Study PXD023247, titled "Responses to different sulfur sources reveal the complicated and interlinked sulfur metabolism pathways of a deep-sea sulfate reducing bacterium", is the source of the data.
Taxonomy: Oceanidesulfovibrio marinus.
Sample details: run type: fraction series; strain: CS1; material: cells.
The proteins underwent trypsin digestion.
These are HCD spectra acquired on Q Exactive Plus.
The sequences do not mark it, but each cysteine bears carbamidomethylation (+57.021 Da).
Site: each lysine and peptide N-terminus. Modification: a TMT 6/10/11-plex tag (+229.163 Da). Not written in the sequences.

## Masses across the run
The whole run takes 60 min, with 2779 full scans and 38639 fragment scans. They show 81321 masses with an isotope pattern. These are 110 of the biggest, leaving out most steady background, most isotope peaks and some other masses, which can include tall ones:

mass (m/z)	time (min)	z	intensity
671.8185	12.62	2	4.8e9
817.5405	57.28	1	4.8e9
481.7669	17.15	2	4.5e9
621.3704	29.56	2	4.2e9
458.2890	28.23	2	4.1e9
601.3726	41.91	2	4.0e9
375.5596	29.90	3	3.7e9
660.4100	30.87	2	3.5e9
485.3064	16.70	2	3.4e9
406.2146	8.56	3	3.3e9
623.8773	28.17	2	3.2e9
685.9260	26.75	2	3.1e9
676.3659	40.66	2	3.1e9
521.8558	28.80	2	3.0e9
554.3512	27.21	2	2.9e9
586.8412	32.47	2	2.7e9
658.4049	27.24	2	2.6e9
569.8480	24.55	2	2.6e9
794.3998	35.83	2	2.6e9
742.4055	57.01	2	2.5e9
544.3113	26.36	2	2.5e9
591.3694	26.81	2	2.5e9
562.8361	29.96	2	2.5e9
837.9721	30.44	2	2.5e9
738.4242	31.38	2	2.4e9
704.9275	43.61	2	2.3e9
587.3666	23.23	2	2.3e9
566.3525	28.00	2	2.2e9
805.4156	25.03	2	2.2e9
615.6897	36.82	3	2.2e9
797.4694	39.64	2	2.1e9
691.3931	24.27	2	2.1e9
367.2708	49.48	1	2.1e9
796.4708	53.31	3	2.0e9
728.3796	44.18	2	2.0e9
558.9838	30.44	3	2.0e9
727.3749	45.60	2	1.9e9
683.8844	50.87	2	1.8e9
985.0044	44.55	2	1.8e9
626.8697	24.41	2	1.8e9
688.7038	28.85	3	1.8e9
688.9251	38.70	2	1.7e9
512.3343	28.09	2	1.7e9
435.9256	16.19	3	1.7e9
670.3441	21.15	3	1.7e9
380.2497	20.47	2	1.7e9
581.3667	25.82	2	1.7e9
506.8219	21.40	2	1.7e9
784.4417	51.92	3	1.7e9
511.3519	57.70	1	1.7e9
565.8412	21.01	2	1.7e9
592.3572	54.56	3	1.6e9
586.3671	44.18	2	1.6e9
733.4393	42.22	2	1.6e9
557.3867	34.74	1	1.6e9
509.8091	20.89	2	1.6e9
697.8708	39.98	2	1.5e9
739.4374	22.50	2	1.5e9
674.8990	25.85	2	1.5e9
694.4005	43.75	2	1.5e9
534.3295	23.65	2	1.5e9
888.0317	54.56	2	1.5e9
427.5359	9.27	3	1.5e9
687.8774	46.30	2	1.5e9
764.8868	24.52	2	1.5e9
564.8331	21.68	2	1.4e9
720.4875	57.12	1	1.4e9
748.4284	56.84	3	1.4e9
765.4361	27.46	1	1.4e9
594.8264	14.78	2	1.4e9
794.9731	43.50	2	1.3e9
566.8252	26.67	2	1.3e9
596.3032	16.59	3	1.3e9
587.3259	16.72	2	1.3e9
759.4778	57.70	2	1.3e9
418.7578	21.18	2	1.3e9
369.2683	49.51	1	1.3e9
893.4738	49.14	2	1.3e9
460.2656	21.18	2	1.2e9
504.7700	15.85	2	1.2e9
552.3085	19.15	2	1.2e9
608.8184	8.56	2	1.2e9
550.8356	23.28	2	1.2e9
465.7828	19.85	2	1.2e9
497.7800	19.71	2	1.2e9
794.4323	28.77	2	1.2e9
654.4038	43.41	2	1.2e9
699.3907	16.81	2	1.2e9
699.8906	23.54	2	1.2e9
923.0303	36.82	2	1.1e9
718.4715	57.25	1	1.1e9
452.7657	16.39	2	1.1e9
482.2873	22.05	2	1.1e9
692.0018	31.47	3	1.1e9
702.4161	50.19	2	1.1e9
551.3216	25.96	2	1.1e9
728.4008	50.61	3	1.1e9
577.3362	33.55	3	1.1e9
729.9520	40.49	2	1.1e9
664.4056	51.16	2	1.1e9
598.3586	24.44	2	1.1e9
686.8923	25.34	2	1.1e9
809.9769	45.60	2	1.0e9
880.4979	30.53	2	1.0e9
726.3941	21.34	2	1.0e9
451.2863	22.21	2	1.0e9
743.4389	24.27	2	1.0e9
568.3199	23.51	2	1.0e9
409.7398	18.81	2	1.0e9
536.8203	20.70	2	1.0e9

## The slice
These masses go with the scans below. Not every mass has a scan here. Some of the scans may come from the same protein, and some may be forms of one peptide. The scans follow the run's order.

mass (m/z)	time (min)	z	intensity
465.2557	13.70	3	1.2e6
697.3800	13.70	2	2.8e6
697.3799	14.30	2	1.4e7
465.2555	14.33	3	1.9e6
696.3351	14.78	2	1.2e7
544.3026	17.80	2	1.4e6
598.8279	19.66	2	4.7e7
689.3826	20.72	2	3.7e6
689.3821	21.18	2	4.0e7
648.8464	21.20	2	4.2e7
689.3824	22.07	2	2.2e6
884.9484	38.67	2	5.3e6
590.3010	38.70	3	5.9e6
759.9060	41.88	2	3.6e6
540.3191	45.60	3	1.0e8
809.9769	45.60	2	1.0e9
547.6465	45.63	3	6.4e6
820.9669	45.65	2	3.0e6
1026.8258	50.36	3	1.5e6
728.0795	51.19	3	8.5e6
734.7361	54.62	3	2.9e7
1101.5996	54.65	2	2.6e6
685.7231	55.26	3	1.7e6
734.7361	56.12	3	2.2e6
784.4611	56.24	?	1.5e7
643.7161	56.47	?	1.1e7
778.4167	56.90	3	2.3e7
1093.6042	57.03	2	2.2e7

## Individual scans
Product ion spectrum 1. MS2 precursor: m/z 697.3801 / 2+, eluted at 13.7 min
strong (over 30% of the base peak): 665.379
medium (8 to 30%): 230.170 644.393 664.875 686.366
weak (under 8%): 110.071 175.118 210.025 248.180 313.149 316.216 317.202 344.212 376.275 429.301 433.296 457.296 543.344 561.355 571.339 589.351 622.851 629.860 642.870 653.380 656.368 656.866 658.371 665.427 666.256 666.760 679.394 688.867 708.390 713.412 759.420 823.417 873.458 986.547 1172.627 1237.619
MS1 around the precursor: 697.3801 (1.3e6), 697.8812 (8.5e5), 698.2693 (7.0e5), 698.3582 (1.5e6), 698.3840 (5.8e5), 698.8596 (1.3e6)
Peak identities: 376.275 y1, 433.296 y2, 561.355 y3, 708.390 y4, 823.417 y5, 344.212 b1, 457.296 b2, 571.339 b3, 686.366 b4, 644.393 y4-CH4SO, 759.420 y5-CH4SO, 873.458 y6-CH4SO, 986.547 y7-CH4SO, 316.216 a1, 429.301 a2, 543.344 a3, 658.371 a4, 665.379 precursor-CH4SO 2+, 688.867 precursor-NH3 2+, 230.170 intact tag
Best match: NLNN(deam)M(ox)QGK
Confidence: 99%

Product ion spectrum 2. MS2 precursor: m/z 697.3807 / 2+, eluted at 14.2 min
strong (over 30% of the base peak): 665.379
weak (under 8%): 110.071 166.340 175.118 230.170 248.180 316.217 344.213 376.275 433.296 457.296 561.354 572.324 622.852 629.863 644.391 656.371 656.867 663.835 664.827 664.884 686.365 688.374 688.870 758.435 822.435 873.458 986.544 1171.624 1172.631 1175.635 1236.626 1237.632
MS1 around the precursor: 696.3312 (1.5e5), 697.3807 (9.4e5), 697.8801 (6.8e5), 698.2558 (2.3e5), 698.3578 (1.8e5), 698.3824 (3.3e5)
Same precursor as scan 1. A modification may sit on another residue here, which would move the fragments between the two sites. Recurring here: that scan's b1, b2, b4, y1, y2 and y3.
Peak identities: 376.275 y1, 433.296 y2, 561.354 y3, 822.435 y5, 344.213 b1, 457.296 b2, 572.324 b3, 686.365 b4, 644.391 y4-CH4SO, 758.435 y5-CH4SO, 873.458 y6-CH4SO, 986.544 y7-CH4SO, 316.217 a1, 665.379 precursor-CH4SO 2+, 688.374 precursor-H2O 2+, 688.870 precursor-NH3 2+, 230.170 intact tag
Best match: NLN(deam)NM(ox)QGK
Confidence: 99%

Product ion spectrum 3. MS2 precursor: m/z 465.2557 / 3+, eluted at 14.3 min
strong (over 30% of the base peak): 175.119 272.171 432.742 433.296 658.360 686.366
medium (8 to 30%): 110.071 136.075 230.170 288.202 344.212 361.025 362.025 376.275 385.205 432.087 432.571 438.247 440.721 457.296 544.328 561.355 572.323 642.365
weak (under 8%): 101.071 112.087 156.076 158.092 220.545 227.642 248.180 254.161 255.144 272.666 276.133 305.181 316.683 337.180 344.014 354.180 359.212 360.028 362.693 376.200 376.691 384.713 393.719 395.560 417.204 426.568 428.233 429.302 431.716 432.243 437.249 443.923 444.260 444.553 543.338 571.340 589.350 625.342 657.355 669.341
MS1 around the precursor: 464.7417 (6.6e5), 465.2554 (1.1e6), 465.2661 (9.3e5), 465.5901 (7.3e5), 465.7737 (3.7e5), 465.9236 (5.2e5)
Same neutral mass as scan 1, in a different charge state. A modification may sit on another residue here, which would move the fragments between the two sites. The peaks in common include that scan's b1, b2, b4, y1, y2 and y3.
Peak identities: 376.275 y1, 433.296 y2, 561.355 y3, 344.212 b1, 457.296 b2, 572.323 b3, 686.366 b4, 272.666 y3-NH3 2+, 669.341 b4-NH3, 429.302 a2, 544.328 a3, 443.923 precursor-CH4SO 3+, 101.071 Imm-Q, 230.170 intact tag, 444.260 precursor-CH4SO 3+ 13C
Best match: NLN(deam)NM(ox)QGK
Confidence: 75%
Competing matches: NLNN(deam)M(ox)QGK 20%
The doubt is over which residue is modified.

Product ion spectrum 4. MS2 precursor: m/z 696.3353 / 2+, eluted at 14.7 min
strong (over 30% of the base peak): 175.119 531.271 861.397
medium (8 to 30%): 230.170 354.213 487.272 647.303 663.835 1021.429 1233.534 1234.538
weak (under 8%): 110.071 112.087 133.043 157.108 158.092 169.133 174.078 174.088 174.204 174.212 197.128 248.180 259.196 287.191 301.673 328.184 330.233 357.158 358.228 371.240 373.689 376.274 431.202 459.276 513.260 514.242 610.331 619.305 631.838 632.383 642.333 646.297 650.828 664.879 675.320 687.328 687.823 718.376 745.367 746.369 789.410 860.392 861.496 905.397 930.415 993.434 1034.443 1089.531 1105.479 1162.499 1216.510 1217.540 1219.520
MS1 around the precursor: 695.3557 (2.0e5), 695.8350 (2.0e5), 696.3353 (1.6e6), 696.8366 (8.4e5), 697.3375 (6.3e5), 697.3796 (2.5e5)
Peak identities: 175.119 y1, 371.240 y3, 531.271 y4, 646.297 y5, 745.367 y6, 905.397 y7, 1034.443 y8, 1105.479 y9, 287.191 b1, 358.228 b2, 487.272 b3, 647.303 b4, 746.369 b5, 861.397 b6, 1021.429 b7, 1217.540 b9, 157.108 y1-H2O, 158.092 y1-NH3, 354.213 y3-NH3, 513.260 y4-H2O, 514.242 y4-NH3, 259.196 a1, 330.233 a2, 459.276 a3, 619.305 a4, 718.376 a5, 993.434 a7, 687.328 precursor-H2O 2+, 687.823 precursor-NH3 2+, 169.133 int PV-CO, 197.128 int PV, 357.158 int CPV, 112.087 Imm-R-NH3, 133.043 Imm-C(cam), 230.170 intact tag
Best match: GAECVDCPVR
Confidence: 99%

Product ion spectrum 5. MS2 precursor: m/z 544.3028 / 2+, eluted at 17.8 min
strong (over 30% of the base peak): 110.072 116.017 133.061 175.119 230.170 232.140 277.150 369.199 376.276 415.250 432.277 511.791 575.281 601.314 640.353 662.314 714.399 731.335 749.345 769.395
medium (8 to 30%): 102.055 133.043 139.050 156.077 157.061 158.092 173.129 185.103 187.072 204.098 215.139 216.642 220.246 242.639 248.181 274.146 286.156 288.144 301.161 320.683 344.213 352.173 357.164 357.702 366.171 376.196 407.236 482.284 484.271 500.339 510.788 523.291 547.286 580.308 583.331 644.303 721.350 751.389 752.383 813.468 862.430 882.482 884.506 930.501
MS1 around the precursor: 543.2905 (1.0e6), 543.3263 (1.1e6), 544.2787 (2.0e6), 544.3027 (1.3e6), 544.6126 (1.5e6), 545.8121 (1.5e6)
Peak identities: 133.061 y1, 204.098 y2, 344.213 b1, 601.314 b3, 714.399 b4, 813.468 b5, 884.506 b6, 187.072 y2-NH3, 102.055 Imm-E, 230.170 intact tag
Best match: NQEIVAAN
Confidence: 90%

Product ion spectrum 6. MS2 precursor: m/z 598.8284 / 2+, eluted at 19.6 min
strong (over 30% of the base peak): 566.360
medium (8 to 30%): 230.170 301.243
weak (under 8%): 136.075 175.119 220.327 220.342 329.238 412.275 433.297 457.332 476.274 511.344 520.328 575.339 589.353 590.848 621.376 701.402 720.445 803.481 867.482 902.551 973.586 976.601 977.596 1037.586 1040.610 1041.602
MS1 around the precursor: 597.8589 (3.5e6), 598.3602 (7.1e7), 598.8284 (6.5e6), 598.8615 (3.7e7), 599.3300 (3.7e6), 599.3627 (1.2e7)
Peak identities: 175.119 y1, 701.402 b5, 136.075 Imm-Y, 230.170 intact tag
Best match: SAALEYASR
Confidence: 60%
Probable co-eluting peptide: VM(ox)VTSGK [z=2] - 433.297 y2, 476.274 b2, 520.328 y3, 575.339 b3, 621.376 y4, 720.445 y5, 867.482 y6

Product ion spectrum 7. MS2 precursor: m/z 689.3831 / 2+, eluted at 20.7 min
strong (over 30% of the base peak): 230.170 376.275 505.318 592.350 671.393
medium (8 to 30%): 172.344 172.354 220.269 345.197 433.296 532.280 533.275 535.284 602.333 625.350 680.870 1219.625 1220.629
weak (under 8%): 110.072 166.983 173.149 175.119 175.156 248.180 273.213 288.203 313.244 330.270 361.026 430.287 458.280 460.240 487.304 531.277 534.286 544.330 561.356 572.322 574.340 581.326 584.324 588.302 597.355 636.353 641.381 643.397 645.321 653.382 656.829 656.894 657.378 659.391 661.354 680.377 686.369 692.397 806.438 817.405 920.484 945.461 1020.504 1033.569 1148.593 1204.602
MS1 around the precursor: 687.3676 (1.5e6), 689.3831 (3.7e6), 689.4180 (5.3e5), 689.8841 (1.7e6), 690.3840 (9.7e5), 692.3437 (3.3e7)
Compared with scan 1, the neutral mass is about 15.99 Da lighter. Recurring here: that scan's b4, y1, y2 and y3. Moved by the same mass: scan 1's y4 to 692.397.
Peak identities: 376.275 y1, 433.296 y2, 561.356 y3, 692.397 y4, 806.438 y5, 920.484 y6, 1033.569 y7, 345.197 b1, 458.280 b2, 572.322 b3, 686.369 b4, 817.405 b5, 945.461 b6, 430.287 a2, 544.330 a3, 680.377 precursor-H2O 2+, 680.870 precursor-NH3 2+, 230.170 intact tag
Best match: N(deam)LNNMQGK
Confidence: 99%

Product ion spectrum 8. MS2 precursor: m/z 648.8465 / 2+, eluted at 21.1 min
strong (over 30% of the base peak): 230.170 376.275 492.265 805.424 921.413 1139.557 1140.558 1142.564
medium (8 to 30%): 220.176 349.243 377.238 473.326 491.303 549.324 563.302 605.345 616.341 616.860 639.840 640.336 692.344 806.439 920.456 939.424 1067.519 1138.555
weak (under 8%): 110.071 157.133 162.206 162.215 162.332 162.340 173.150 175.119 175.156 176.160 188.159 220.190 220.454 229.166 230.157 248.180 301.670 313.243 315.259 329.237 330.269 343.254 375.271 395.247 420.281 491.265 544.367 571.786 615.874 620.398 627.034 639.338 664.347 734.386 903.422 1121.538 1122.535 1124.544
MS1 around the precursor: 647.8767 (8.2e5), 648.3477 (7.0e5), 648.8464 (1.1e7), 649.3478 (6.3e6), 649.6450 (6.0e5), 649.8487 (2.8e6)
Peak identities: 376.275 y1, 491.303 y2, 605.345 y3, 734.386 y4, 805.424 y5, 920.456 y6, 377.238 b1, 492.265 b2, 563.302 b3, 692.344 b4, 921.413 b6, 349.243 a1, 664.347 a4, 639.840 precursor-H2O 2+, 640.336 precursor-NH3 2+, 230.170 intact tag
Best match: FDAENDK
Confidence: 99%

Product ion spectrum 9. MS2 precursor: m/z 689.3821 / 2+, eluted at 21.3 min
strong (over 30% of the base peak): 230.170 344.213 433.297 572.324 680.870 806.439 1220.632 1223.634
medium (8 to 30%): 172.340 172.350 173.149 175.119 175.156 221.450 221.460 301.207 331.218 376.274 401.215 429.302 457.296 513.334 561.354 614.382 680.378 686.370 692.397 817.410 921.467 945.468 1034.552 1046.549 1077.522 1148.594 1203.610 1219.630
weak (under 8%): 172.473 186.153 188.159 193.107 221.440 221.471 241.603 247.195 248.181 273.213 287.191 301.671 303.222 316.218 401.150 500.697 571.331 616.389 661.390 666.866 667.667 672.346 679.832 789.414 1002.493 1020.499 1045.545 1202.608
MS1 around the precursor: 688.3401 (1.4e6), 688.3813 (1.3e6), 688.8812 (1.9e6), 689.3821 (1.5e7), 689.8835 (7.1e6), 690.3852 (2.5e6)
Same precursor as scan 7. A modification may sit on another residue here, which would move the fragments between the two sites. The peaks in common include scan 7's b4, b5, b6, y1, y2, y3, y4 and y5.
Peak identities: 376.274 y1, 433.297 y2, 561.354 y3, 692.397 y4, 806.439 y5, 921.467 y6, 1034.552 y7, 344.213 b1, 457.296 b2, 572.324 b3, 686.370 b4, 817.410 b5, 945.468 b6, 1002.493 b7, 789.414 y5-NH3, 316.218 a1, 429.302 a2, 680.378 precursor-H2O 2+, 680.870 precursor-NH3 2+, 230.170 intact tag
Best match: NLN(deam)NMQGK
Confidence: 99%

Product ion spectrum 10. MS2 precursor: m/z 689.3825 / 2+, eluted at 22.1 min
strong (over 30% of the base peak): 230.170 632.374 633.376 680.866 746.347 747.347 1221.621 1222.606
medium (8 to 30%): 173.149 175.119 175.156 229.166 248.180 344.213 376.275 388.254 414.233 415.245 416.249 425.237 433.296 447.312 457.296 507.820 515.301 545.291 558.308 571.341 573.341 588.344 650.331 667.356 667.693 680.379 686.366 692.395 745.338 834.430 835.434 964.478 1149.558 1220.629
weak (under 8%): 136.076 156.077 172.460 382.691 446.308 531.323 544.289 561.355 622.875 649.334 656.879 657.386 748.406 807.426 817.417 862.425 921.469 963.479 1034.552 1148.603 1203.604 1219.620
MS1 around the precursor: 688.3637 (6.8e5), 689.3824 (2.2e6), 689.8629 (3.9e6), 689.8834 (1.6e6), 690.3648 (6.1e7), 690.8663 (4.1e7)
The same precursor as scan 9. A modification may sit on another residue here, which would move the fragments between the two sites. Shared peaks include that scan's b2, b4, y1, y2, y3, y4, y6 and y7.
Peak identities: 376.275 y1, 433.296 y2, 561.355 y3, 692.395 y4, 807.426 y5, 921.469 y6, 1034.552 y7, 344.213 b1, 457.296 b2, 571.341 b3, 686.366 b4, 680.379 precursor-H2O 2+, 680.866 precursor-NH3 2+, 230.170 intact tag
Best match: NLNN(deam)MQGK
Confidence: 99%

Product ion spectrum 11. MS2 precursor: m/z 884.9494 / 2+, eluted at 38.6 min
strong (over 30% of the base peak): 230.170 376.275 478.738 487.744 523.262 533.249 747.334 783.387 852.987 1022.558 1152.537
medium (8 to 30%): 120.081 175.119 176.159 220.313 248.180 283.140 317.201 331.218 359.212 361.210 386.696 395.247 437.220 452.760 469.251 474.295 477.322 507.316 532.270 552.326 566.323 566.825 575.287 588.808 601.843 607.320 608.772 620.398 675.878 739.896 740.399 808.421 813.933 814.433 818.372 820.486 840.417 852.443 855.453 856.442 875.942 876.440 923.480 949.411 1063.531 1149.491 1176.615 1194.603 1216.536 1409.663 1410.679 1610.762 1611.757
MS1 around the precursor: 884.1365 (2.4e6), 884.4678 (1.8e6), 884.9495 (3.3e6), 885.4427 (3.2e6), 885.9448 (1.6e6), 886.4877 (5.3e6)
Peak identities: 376.275 y1, 507.316 y2, 620.398 y3, 820.486 y5, 1022.558 y7, 1194.603 y9, 1410.679 y11, 359.212 b1, 575.287 b3, 747.334 b5, 818.372 b6, 949.411 b7, 1149.491 b9, 331.218 a1, 875.942 precursor-H2O 2+, 876.440 precursor-NH3 2+, 230.170 intact tag
Best match: ESEGDAMAELMK
Confidence: 99%

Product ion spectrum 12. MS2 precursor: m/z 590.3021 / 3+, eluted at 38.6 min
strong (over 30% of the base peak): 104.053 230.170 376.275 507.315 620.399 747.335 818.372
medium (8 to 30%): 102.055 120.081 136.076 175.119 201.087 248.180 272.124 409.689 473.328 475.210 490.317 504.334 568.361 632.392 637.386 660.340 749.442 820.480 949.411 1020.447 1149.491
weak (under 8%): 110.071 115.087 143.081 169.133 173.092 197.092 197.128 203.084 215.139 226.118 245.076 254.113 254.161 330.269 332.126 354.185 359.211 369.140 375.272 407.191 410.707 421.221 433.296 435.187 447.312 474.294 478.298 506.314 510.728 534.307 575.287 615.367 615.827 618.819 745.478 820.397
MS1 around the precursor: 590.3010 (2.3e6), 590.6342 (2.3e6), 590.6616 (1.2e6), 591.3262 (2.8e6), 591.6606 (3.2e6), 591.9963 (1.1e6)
The same neutral mass as scan 11, at another charge and at about the same time. The peaks in common include scan 11's b5, b6, b7, b9, y1, y2, y3 and y5.
Peak identities: 376.275 y1, 507.315 y2, 254.161 y2 2+, 620.399 y3, 749.442 y4, 820.480 y5, 359.211 b1, 575.287 b3, 747.335 b5, 818.372 b6, 949.411 b7, 1020.447 b8, 1149.491 b9, 173.092 int AE-CO, 201.087 int AE, 203.084 int AM, 332.126 int MAE, 102.055 Imm-E, 104.053 Imm-M, 230.170 intact tag
Best match: ESEGDAMAELMK
Confidence: 99%

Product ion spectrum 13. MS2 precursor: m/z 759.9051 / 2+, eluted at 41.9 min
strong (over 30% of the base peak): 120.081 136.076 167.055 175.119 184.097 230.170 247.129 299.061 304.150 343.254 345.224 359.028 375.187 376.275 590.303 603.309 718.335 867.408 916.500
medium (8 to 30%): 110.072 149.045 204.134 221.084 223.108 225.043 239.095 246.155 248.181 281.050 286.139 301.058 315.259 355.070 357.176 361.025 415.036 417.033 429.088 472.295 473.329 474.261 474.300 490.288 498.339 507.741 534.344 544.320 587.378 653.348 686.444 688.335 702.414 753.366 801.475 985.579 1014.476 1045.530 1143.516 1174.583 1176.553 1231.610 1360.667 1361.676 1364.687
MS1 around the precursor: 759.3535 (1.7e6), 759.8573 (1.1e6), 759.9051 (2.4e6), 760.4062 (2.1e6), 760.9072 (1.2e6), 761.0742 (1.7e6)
Peak identities: 175.119 y1, 345.224 y3, 603.309 y5, 718.335 y6, 1176.553 y10, 343.254 b1, 587.378 b3, 686.444 b4, 801.475 b5, 916.500 b6, 1174.583 b8, 1231.610 b9, 315.259 a1, 230.170 intact tag
Best match: LMLVDDEEGIR
Confidence: 99%

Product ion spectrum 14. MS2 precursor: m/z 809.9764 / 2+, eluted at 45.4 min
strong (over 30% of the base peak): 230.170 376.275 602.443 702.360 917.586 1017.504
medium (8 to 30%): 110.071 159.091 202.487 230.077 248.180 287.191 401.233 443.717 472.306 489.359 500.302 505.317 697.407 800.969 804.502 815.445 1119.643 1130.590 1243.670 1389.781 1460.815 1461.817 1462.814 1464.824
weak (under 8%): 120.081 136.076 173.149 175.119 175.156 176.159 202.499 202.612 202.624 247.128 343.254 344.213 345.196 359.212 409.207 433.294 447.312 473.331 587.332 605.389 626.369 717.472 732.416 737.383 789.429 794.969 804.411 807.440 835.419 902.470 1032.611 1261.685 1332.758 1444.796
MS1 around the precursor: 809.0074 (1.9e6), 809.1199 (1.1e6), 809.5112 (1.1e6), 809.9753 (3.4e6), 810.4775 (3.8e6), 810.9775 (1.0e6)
Peak identities: 376.275 y1, 489.359 y2, 602.443 y3, 717.472 y4, 804.502 y5, 917.586 y6, 1032.611 y7, 1119.643 y8, 1332.758 y11, 287.191 b1, 344.213 b2, 401.233 b3, 500.302 b4, 587.332 b5, 702.360 b6, 815.445 b7, 902.470 b8, 1017.504 b9, 1130.590 b10, 1243.670 b11, 472.306 a4, 800.969 precursor-H2O 2+, 230.170 intact tag
Best match: GGGVSDISDLLK
Confidence: 99%

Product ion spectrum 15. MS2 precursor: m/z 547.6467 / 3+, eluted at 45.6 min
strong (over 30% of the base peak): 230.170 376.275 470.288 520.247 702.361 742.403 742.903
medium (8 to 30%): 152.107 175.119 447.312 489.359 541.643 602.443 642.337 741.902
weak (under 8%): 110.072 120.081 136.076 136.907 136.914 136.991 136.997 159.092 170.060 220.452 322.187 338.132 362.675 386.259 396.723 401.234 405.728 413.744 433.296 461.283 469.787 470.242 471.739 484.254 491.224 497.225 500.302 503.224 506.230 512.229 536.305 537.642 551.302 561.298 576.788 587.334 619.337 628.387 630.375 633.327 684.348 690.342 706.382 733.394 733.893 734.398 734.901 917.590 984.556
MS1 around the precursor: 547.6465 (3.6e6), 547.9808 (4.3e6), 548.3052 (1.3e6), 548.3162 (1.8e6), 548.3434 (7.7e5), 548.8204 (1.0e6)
Against scan 14, this peptide measures about 21.98 Da heavier. Shared peaks include that scan's b3, b4, b5, b6, y1, y2 and y3.
Peak identities: 376.275 y1, 489.359 y2, 602.443 y3, 413.744 y5 2+, 470.288 y6 2+, 401.234 b3, 500.302 b4, 587.334 b5, 702.361 b6, 461.283 y6-H2O 2+, 684.348 b6-H2O, 541.643 precursor-H2O 3+, 338.132 int ISD(na), 230.170 intact tag
Best match: GGGVSDISDLLK with a sodium ion in place of a proton (+21.982 Da); the site is not settled
Confidence: 90%

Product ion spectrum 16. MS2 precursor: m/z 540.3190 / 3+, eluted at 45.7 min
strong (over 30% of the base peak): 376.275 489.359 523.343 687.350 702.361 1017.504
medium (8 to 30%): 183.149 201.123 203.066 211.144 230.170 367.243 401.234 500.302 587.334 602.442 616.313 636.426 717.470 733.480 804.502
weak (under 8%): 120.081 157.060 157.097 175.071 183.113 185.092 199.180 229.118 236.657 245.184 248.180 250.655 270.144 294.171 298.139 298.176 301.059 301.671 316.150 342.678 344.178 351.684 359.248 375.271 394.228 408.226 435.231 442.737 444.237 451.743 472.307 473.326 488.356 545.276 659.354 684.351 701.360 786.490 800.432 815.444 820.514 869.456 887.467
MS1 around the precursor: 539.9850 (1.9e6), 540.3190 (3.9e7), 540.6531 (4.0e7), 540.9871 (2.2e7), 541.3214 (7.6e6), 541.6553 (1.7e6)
The same neutral mass as scan 14, at another charge and at about the same time. The peaks in common include that scan's b6, b7, b9, y1, y2, y3, y4 and y5.
Peak identities: 376.275 y1, 489.359 y2, 245.184 y2 2+, 602.442 y3, 717.470 y4, 804.502 y5, 401.234 b3, 500.302 b4, 587.334 b5, 702.361 b6, 815.444 b7, 1017.504 b9, 359.248 y1-NH3, 786.490 y5-H2O, 684.351 b6-H2O, 472.307 a4, 157.097 int GV, 175.071 int SD-CO, 183.113 int IS-H2O, 201.123 int IS, 203.066 int SD, 229.118 int DI, 298.139 int SDI-H2O, 316.150 int SDI, 230.170 intact tag
Best match: GGGVSDISDLLK
Confidence: 99%

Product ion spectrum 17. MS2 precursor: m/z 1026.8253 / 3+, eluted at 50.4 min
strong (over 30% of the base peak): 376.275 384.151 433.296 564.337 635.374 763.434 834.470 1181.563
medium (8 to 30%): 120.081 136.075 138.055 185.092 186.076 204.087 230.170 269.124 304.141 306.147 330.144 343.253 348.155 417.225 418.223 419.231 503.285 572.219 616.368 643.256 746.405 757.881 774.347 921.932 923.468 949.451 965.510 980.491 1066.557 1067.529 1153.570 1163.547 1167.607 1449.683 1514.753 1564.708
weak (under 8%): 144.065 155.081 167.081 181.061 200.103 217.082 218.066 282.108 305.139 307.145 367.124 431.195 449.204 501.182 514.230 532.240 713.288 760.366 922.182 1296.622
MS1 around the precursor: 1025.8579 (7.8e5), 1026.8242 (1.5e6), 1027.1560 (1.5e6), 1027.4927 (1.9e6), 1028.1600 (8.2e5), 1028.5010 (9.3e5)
Peak identities: 376.275 y1, 433.296 y2, 564.337 y3, 635.374 y4, 834.470 y6, 965.510 y7, 1066.557 y8, 1167.607 y9, 1514.753 y12, 757.881 y12 2+, 949.451 y16 2+, 343.253 b1, 503.285 b2, 616.368 b3, 763.434 b4, 923.468 b5, 980.491 b6, 1067.529 b7, 1181.563 b8, 1449.683 b11, 1564.708 b12, 746.405 y5-NH3, 1163.547 b8-H2O, 1153.570 a8, 155.081 int PG, 167.081 int PS-H2O, 185.092 int PS, 200.103 int AQ, 269.124 int NPG, 330.144 int PSY-H2O, 348.155 int PSY, 384.151 int PGND, 449.204 int PSYT, 120.081 Imm-F, 136.075 Imm-Y, 230.170 intact tag
Best match: ICIFCGSNPGNDPSYTTMAQAMGK
Confidence: 99%

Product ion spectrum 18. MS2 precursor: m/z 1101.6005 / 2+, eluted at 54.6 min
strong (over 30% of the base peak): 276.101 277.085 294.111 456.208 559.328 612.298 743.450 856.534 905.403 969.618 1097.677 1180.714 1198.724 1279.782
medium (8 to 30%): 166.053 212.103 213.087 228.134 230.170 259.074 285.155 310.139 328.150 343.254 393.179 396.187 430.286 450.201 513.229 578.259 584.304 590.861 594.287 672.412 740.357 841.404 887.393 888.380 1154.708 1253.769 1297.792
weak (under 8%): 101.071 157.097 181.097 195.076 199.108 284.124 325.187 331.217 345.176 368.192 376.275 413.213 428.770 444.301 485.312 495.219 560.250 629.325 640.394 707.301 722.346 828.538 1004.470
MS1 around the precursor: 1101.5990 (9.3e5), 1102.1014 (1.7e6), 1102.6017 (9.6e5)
Peak identities: 166.053 y1, 294.111 y2, 393.179 y3, 450.201 y4, 578.259 y5, 707.301 y6, 905.403 y8, 1004.470 y9, 343.254 b1, 444.301 b2, 559.328 b3, 672.412 b4, 743.450 b5, 856.534 b6, 969.618 b7, 1097.677 b8, 1198.724 b9, 1297.792 b10, 276.101 y2-H2O, 277.085 y2-NH3, 841.404 y8-CH4SO, 887.393 y8-H2O, 888.380 y8-NH3, 1180.714 b9-H2O, 1279.782 b10-H2O, 828.538 a6, 157.097 int GV, 181.097 int PT-H2O, 199.108 int PT, 228.134 int VQ, 285.155 int QGV, 310.139 int PTE-H2O, 328.150 int PTE, 413.213 int QGVQ, 456.208 int PTEQ, 513.229 int PTEQG, 612.298 int PTEQGV, 101.071 Imm-Q, 230.170 intact tag
Best match: LTDLALIQTVPTEQGVQM(ox)
Confidence: 99%

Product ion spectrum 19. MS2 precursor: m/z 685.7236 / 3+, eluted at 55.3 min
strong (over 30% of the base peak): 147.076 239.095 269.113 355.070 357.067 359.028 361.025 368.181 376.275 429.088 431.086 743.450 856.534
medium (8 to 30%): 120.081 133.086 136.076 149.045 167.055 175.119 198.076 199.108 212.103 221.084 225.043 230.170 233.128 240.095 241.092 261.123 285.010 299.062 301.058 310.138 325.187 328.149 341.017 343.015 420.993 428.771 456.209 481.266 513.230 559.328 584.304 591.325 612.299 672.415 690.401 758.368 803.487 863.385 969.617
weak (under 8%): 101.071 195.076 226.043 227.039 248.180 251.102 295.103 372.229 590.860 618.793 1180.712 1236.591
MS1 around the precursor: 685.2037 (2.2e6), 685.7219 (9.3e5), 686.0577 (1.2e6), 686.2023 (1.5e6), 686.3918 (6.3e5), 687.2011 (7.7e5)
Against scan 18, this peptide measures about 147.04 Da lighter. Recurring here: that scan's b3, b4, b5, b6 and b7. Shifted by that mass: scan 18's y2 to 147.076 (y1 here), y8 to 758.368 (y7 here).
Peak identities: 147.076 y1, 758.368 y7, 559.328 b3, 672.415 b4, 743.450 b5, 856.534 b6, 969.617 b7, 1180.712 b9-H2O, 101.071 Imm-Q, 230.170 intact tag
Best match: LTDLALIQTVPTEQGVQ
Confidence: 90%

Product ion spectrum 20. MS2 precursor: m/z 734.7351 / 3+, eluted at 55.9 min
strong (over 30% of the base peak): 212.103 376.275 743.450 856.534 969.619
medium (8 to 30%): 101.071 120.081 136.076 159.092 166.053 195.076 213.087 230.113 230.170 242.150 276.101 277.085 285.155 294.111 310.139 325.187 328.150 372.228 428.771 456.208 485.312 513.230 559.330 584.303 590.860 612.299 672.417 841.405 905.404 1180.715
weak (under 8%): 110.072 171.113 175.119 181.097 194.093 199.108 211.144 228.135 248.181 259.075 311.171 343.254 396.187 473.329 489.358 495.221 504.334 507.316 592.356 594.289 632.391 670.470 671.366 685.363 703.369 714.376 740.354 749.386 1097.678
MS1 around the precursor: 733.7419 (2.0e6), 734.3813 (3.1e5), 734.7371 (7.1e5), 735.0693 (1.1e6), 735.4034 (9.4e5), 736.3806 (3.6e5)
The same neutral mass as scan 18, in a different charge state. Shared peaks include that scan's b4, b5, b6, b7, b8, y1, y2 and y8.
Peak identities: 166.053 y1, 294.111 y2, 905.404 y8, 343.254 b1, 559.330 b3, 672.417 b4, 743.450 b5, 856.534 b6, 969.619 b7, 1097.678 b8, 230.113 y2-CH4SO, 276.101 y2-H2O, 277.085 y2-NH3, 841.405 y8-CH4SO, 1180.715 b9-H2O, 285.155 int QGV, 310.139 int PTE-H2O, 328.150 int PTE, 456.208 int PTEQ, 513.230 int PTEQG, 612.299 int PTEQGV, 101.071 Imm-Q, 230.170 intact tag
Best match: LTDLALIQTVPTEQGVQM(ox)
Confidence: 99%

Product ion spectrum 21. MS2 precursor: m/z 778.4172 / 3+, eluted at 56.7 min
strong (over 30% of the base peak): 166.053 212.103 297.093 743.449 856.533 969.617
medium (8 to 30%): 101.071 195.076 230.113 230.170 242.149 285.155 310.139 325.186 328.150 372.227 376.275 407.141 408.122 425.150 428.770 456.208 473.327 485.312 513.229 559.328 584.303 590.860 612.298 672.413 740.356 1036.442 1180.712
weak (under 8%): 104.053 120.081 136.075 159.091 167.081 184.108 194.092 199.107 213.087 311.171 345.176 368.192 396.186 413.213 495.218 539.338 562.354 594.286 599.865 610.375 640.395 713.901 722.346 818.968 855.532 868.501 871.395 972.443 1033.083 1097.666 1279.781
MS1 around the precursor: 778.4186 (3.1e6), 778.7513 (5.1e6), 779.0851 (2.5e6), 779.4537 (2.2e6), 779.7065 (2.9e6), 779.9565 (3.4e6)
Against scan 18, the neutral mass is about 131.04 Da heavier. Recurring here: scan 18's b3, b4, b5, b6, b7, b8 and y1. Shifted by that mass: that scan's y2 to 425.150 (y3 here), y8 to 1036.442 (y9 here).
Peak identities: 166.053 y1, 297.093 y2, 425.150 y3, 1036.442 y9, 559.328 b3, 672.413 b4, 743.449 b5, 856.533 b6, 969.617 b7, 1097.666 b8, 407.141 y3-H2O, 408.122 y3-NH3, 972.443 y9-CH4SO, 1180.712 b9-H2O, 1279.781 b10-H2O, 199.107 int PT, 212.103 int QT-H2O, 230.113 int QT, 242.149 int IQ, 285.155 int QGV, 310.139 int PTE-H2O, 328.150 int PTE, 413.213 int QGVQ, 456.208 int PTEQ, 513.229 int PTEQG, 612.298 int PTEQGV, 101.071 Imm-Q, 104.053 Imm-M, 230.170 intact tag
Best match: LTDLALIQTVPTEQGVQMM(ox)
Confidence: 95%

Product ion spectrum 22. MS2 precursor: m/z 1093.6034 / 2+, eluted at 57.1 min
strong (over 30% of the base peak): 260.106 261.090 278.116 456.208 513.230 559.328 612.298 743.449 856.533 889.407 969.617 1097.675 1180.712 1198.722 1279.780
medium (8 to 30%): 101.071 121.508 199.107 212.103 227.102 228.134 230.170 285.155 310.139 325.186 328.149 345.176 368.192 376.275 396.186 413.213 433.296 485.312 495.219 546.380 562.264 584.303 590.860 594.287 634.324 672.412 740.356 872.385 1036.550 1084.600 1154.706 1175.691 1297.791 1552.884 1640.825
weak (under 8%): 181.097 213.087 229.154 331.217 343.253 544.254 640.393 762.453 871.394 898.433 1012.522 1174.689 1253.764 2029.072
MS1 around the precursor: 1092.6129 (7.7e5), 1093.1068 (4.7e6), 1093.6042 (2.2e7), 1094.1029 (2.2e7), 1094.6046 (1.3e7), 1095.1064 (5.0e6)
Compared with scan 20, the neutral mass is about 15.99 Da lighter. Shared peaks include that scan's b1, b3, b4, b5, b6, b7 and b8. Shifted by that mass: that scan's y2 to 278.116, y8 to 889.407.
Peak identities: 278.116 y2, 562.264 y5, 889.407 y8, 343.253 b1, 559.328 b3, 672.412 b4, 743.449 b5, 856.533 b6, 969.617 b7, 1097.675 b8, 1198.722 b9, 1297.791 b10, 260.106 y2-H2O, 261.090 y2-NH3, 871.394 y8-H2O, 872.385 y8-NH3, 1180.712 b9-H2O, 1279.780 b10-H2O, 1084.600 precursor-H2O 2+, 181.097 int PT-H2O, 199.107 int PT, 228.134 int VQ, 285.155 int QGV, 310.139 int PTE-H2O, 328.149 int PTE, 413.213 int QGVQ, 456.208 int PTEQ, 513.230 int PTEQG, 612.298 int PTEQGV, 101.071 Imm-Q, 230.170 intact tag
Best match: LTDLALIQTVPTEQGVQM
Confidence: 99%

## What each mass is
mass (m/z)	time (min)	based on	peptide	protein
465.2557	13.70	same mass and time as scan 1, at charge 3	NLNN(deam)M(ox)QGK	Uncharacterized protein (A0A6P1ZN31)
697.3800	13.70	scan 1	NLNN(deam)M(ox)QGK	Uncharacterized protein (A0A6P1ZN31)
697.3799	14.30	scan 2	NLN(deam)NM(ox)QGK	Uncharacterized protein (A0A6P1ZN31)
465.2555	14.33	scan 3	NLN(deam)NM(ox)QGK (site uncertain)	Uncharacterized protein (A0A6P1ZN31)
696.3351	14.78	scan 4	GAECVDCPVR	histidine kinase (A0ABX6NEU9)
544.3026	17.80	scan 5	NQEIVAAN	histidine kinase (A0ABX6NEU9)
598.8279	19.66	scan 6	SAALEYASR (uncertain)	SDR family oxidoreductase (A0ABX6NC63), if the peptide is right
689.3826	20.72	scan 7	N(deam)LNNMQGK	Uncharacterized protein (A0A6P1ZN31)
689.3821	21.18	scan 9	NLN(deam)NMQGK	Uncharacterized protein (A0A6P1ZN31)
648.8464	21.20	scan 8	FDAENDK	Uncharacterized protein (A0A6P1ZN31)
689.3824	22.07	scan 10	NLNN(deam)MQGK	Uncharacterized protein (A0A6P1ZN31)
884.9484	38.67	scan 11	ESEGDAMAELMK	SDR family oxidoreductase (A0ABX6NC63)
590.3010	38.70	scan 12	ESEGDAMAELMK	SDR family oxidoreductase (A0ABX6NC63)
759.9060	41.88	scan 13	LMLVDDEEGIR	histidine kinase (A0ABX6NEU9)
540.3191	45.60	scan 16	GGGVSDISDLLK	Uncharacterized protein (A0A6P1ZN31)
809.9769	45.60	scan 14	GGGVSDISDLLK	Uncharacterized protein (A0A6P1ZN31)
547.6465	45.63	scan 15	GGGVSDISDLLK plus a sodium ion in place of a proton (+21.982 Da), site not determined	Uncharacterized protein (A0A6P1ZN31)
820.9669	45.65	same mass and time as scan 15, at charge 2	GGGVSDISDLLK plus a sodium ion in place of a proton (+21.982 Da), site not determined	Uncharacterized protein (A0A6P1ZN31)
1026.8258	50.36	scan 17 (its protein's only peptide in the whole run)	ICIFCGSNPGNDPSYTTMAQAMGK	Cytokinin riboside 5'-monophosphate phosphoribohydrolase (A0A6P1ZAV2) (rests on one peptide)
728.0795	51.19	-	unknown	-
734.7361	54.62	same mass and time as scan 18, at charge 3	LTDLALIQTVPTEQGVQM(ox)	Uncharacterized protein (A0A6P1ZN31)
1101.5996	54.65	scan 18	LTDLALIQTVPTEQGVQM(ox)	Uncharacterized protein (A0A6P1ZN31)
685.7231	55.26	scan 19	LTDLALIQTVPTEQGVQ	Uncharacterized protein (A0A6P1ZN31)
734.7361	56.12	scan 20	LTDLALIQTVPTEQGVQM(ox)	Uncharacterized protein (A0A6P1ZN31)
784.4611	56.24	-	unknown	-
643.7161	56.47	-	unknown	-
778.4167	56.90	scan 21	LTDLALIQTVPTEQGVQMM(ox)	Uncharacterized protein (A0A6P1ZN31)
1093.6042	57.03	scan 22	LTDLALIQTVPTEQGVQM	Uncharacterized protein (A0A6P1ZN31)

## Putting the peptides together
- Scans 1, 2, 3, 7, 8, 9, 10, 14, 15, 16, 18, 19, 20, 21 and 22: 6 peptides of Uncharacterized protein (DQK91_02230, A0A6P1ZN31). These scans cover residues 20-45 and 98-117 of its 118 residues.
- Scans 4, 5 and 13: 3 peptides of histidine kinase (E8L03_04990, A0ABX6NEU9). These scans cover residues 6-16, 193-200 and 223-232 of its 651 residues.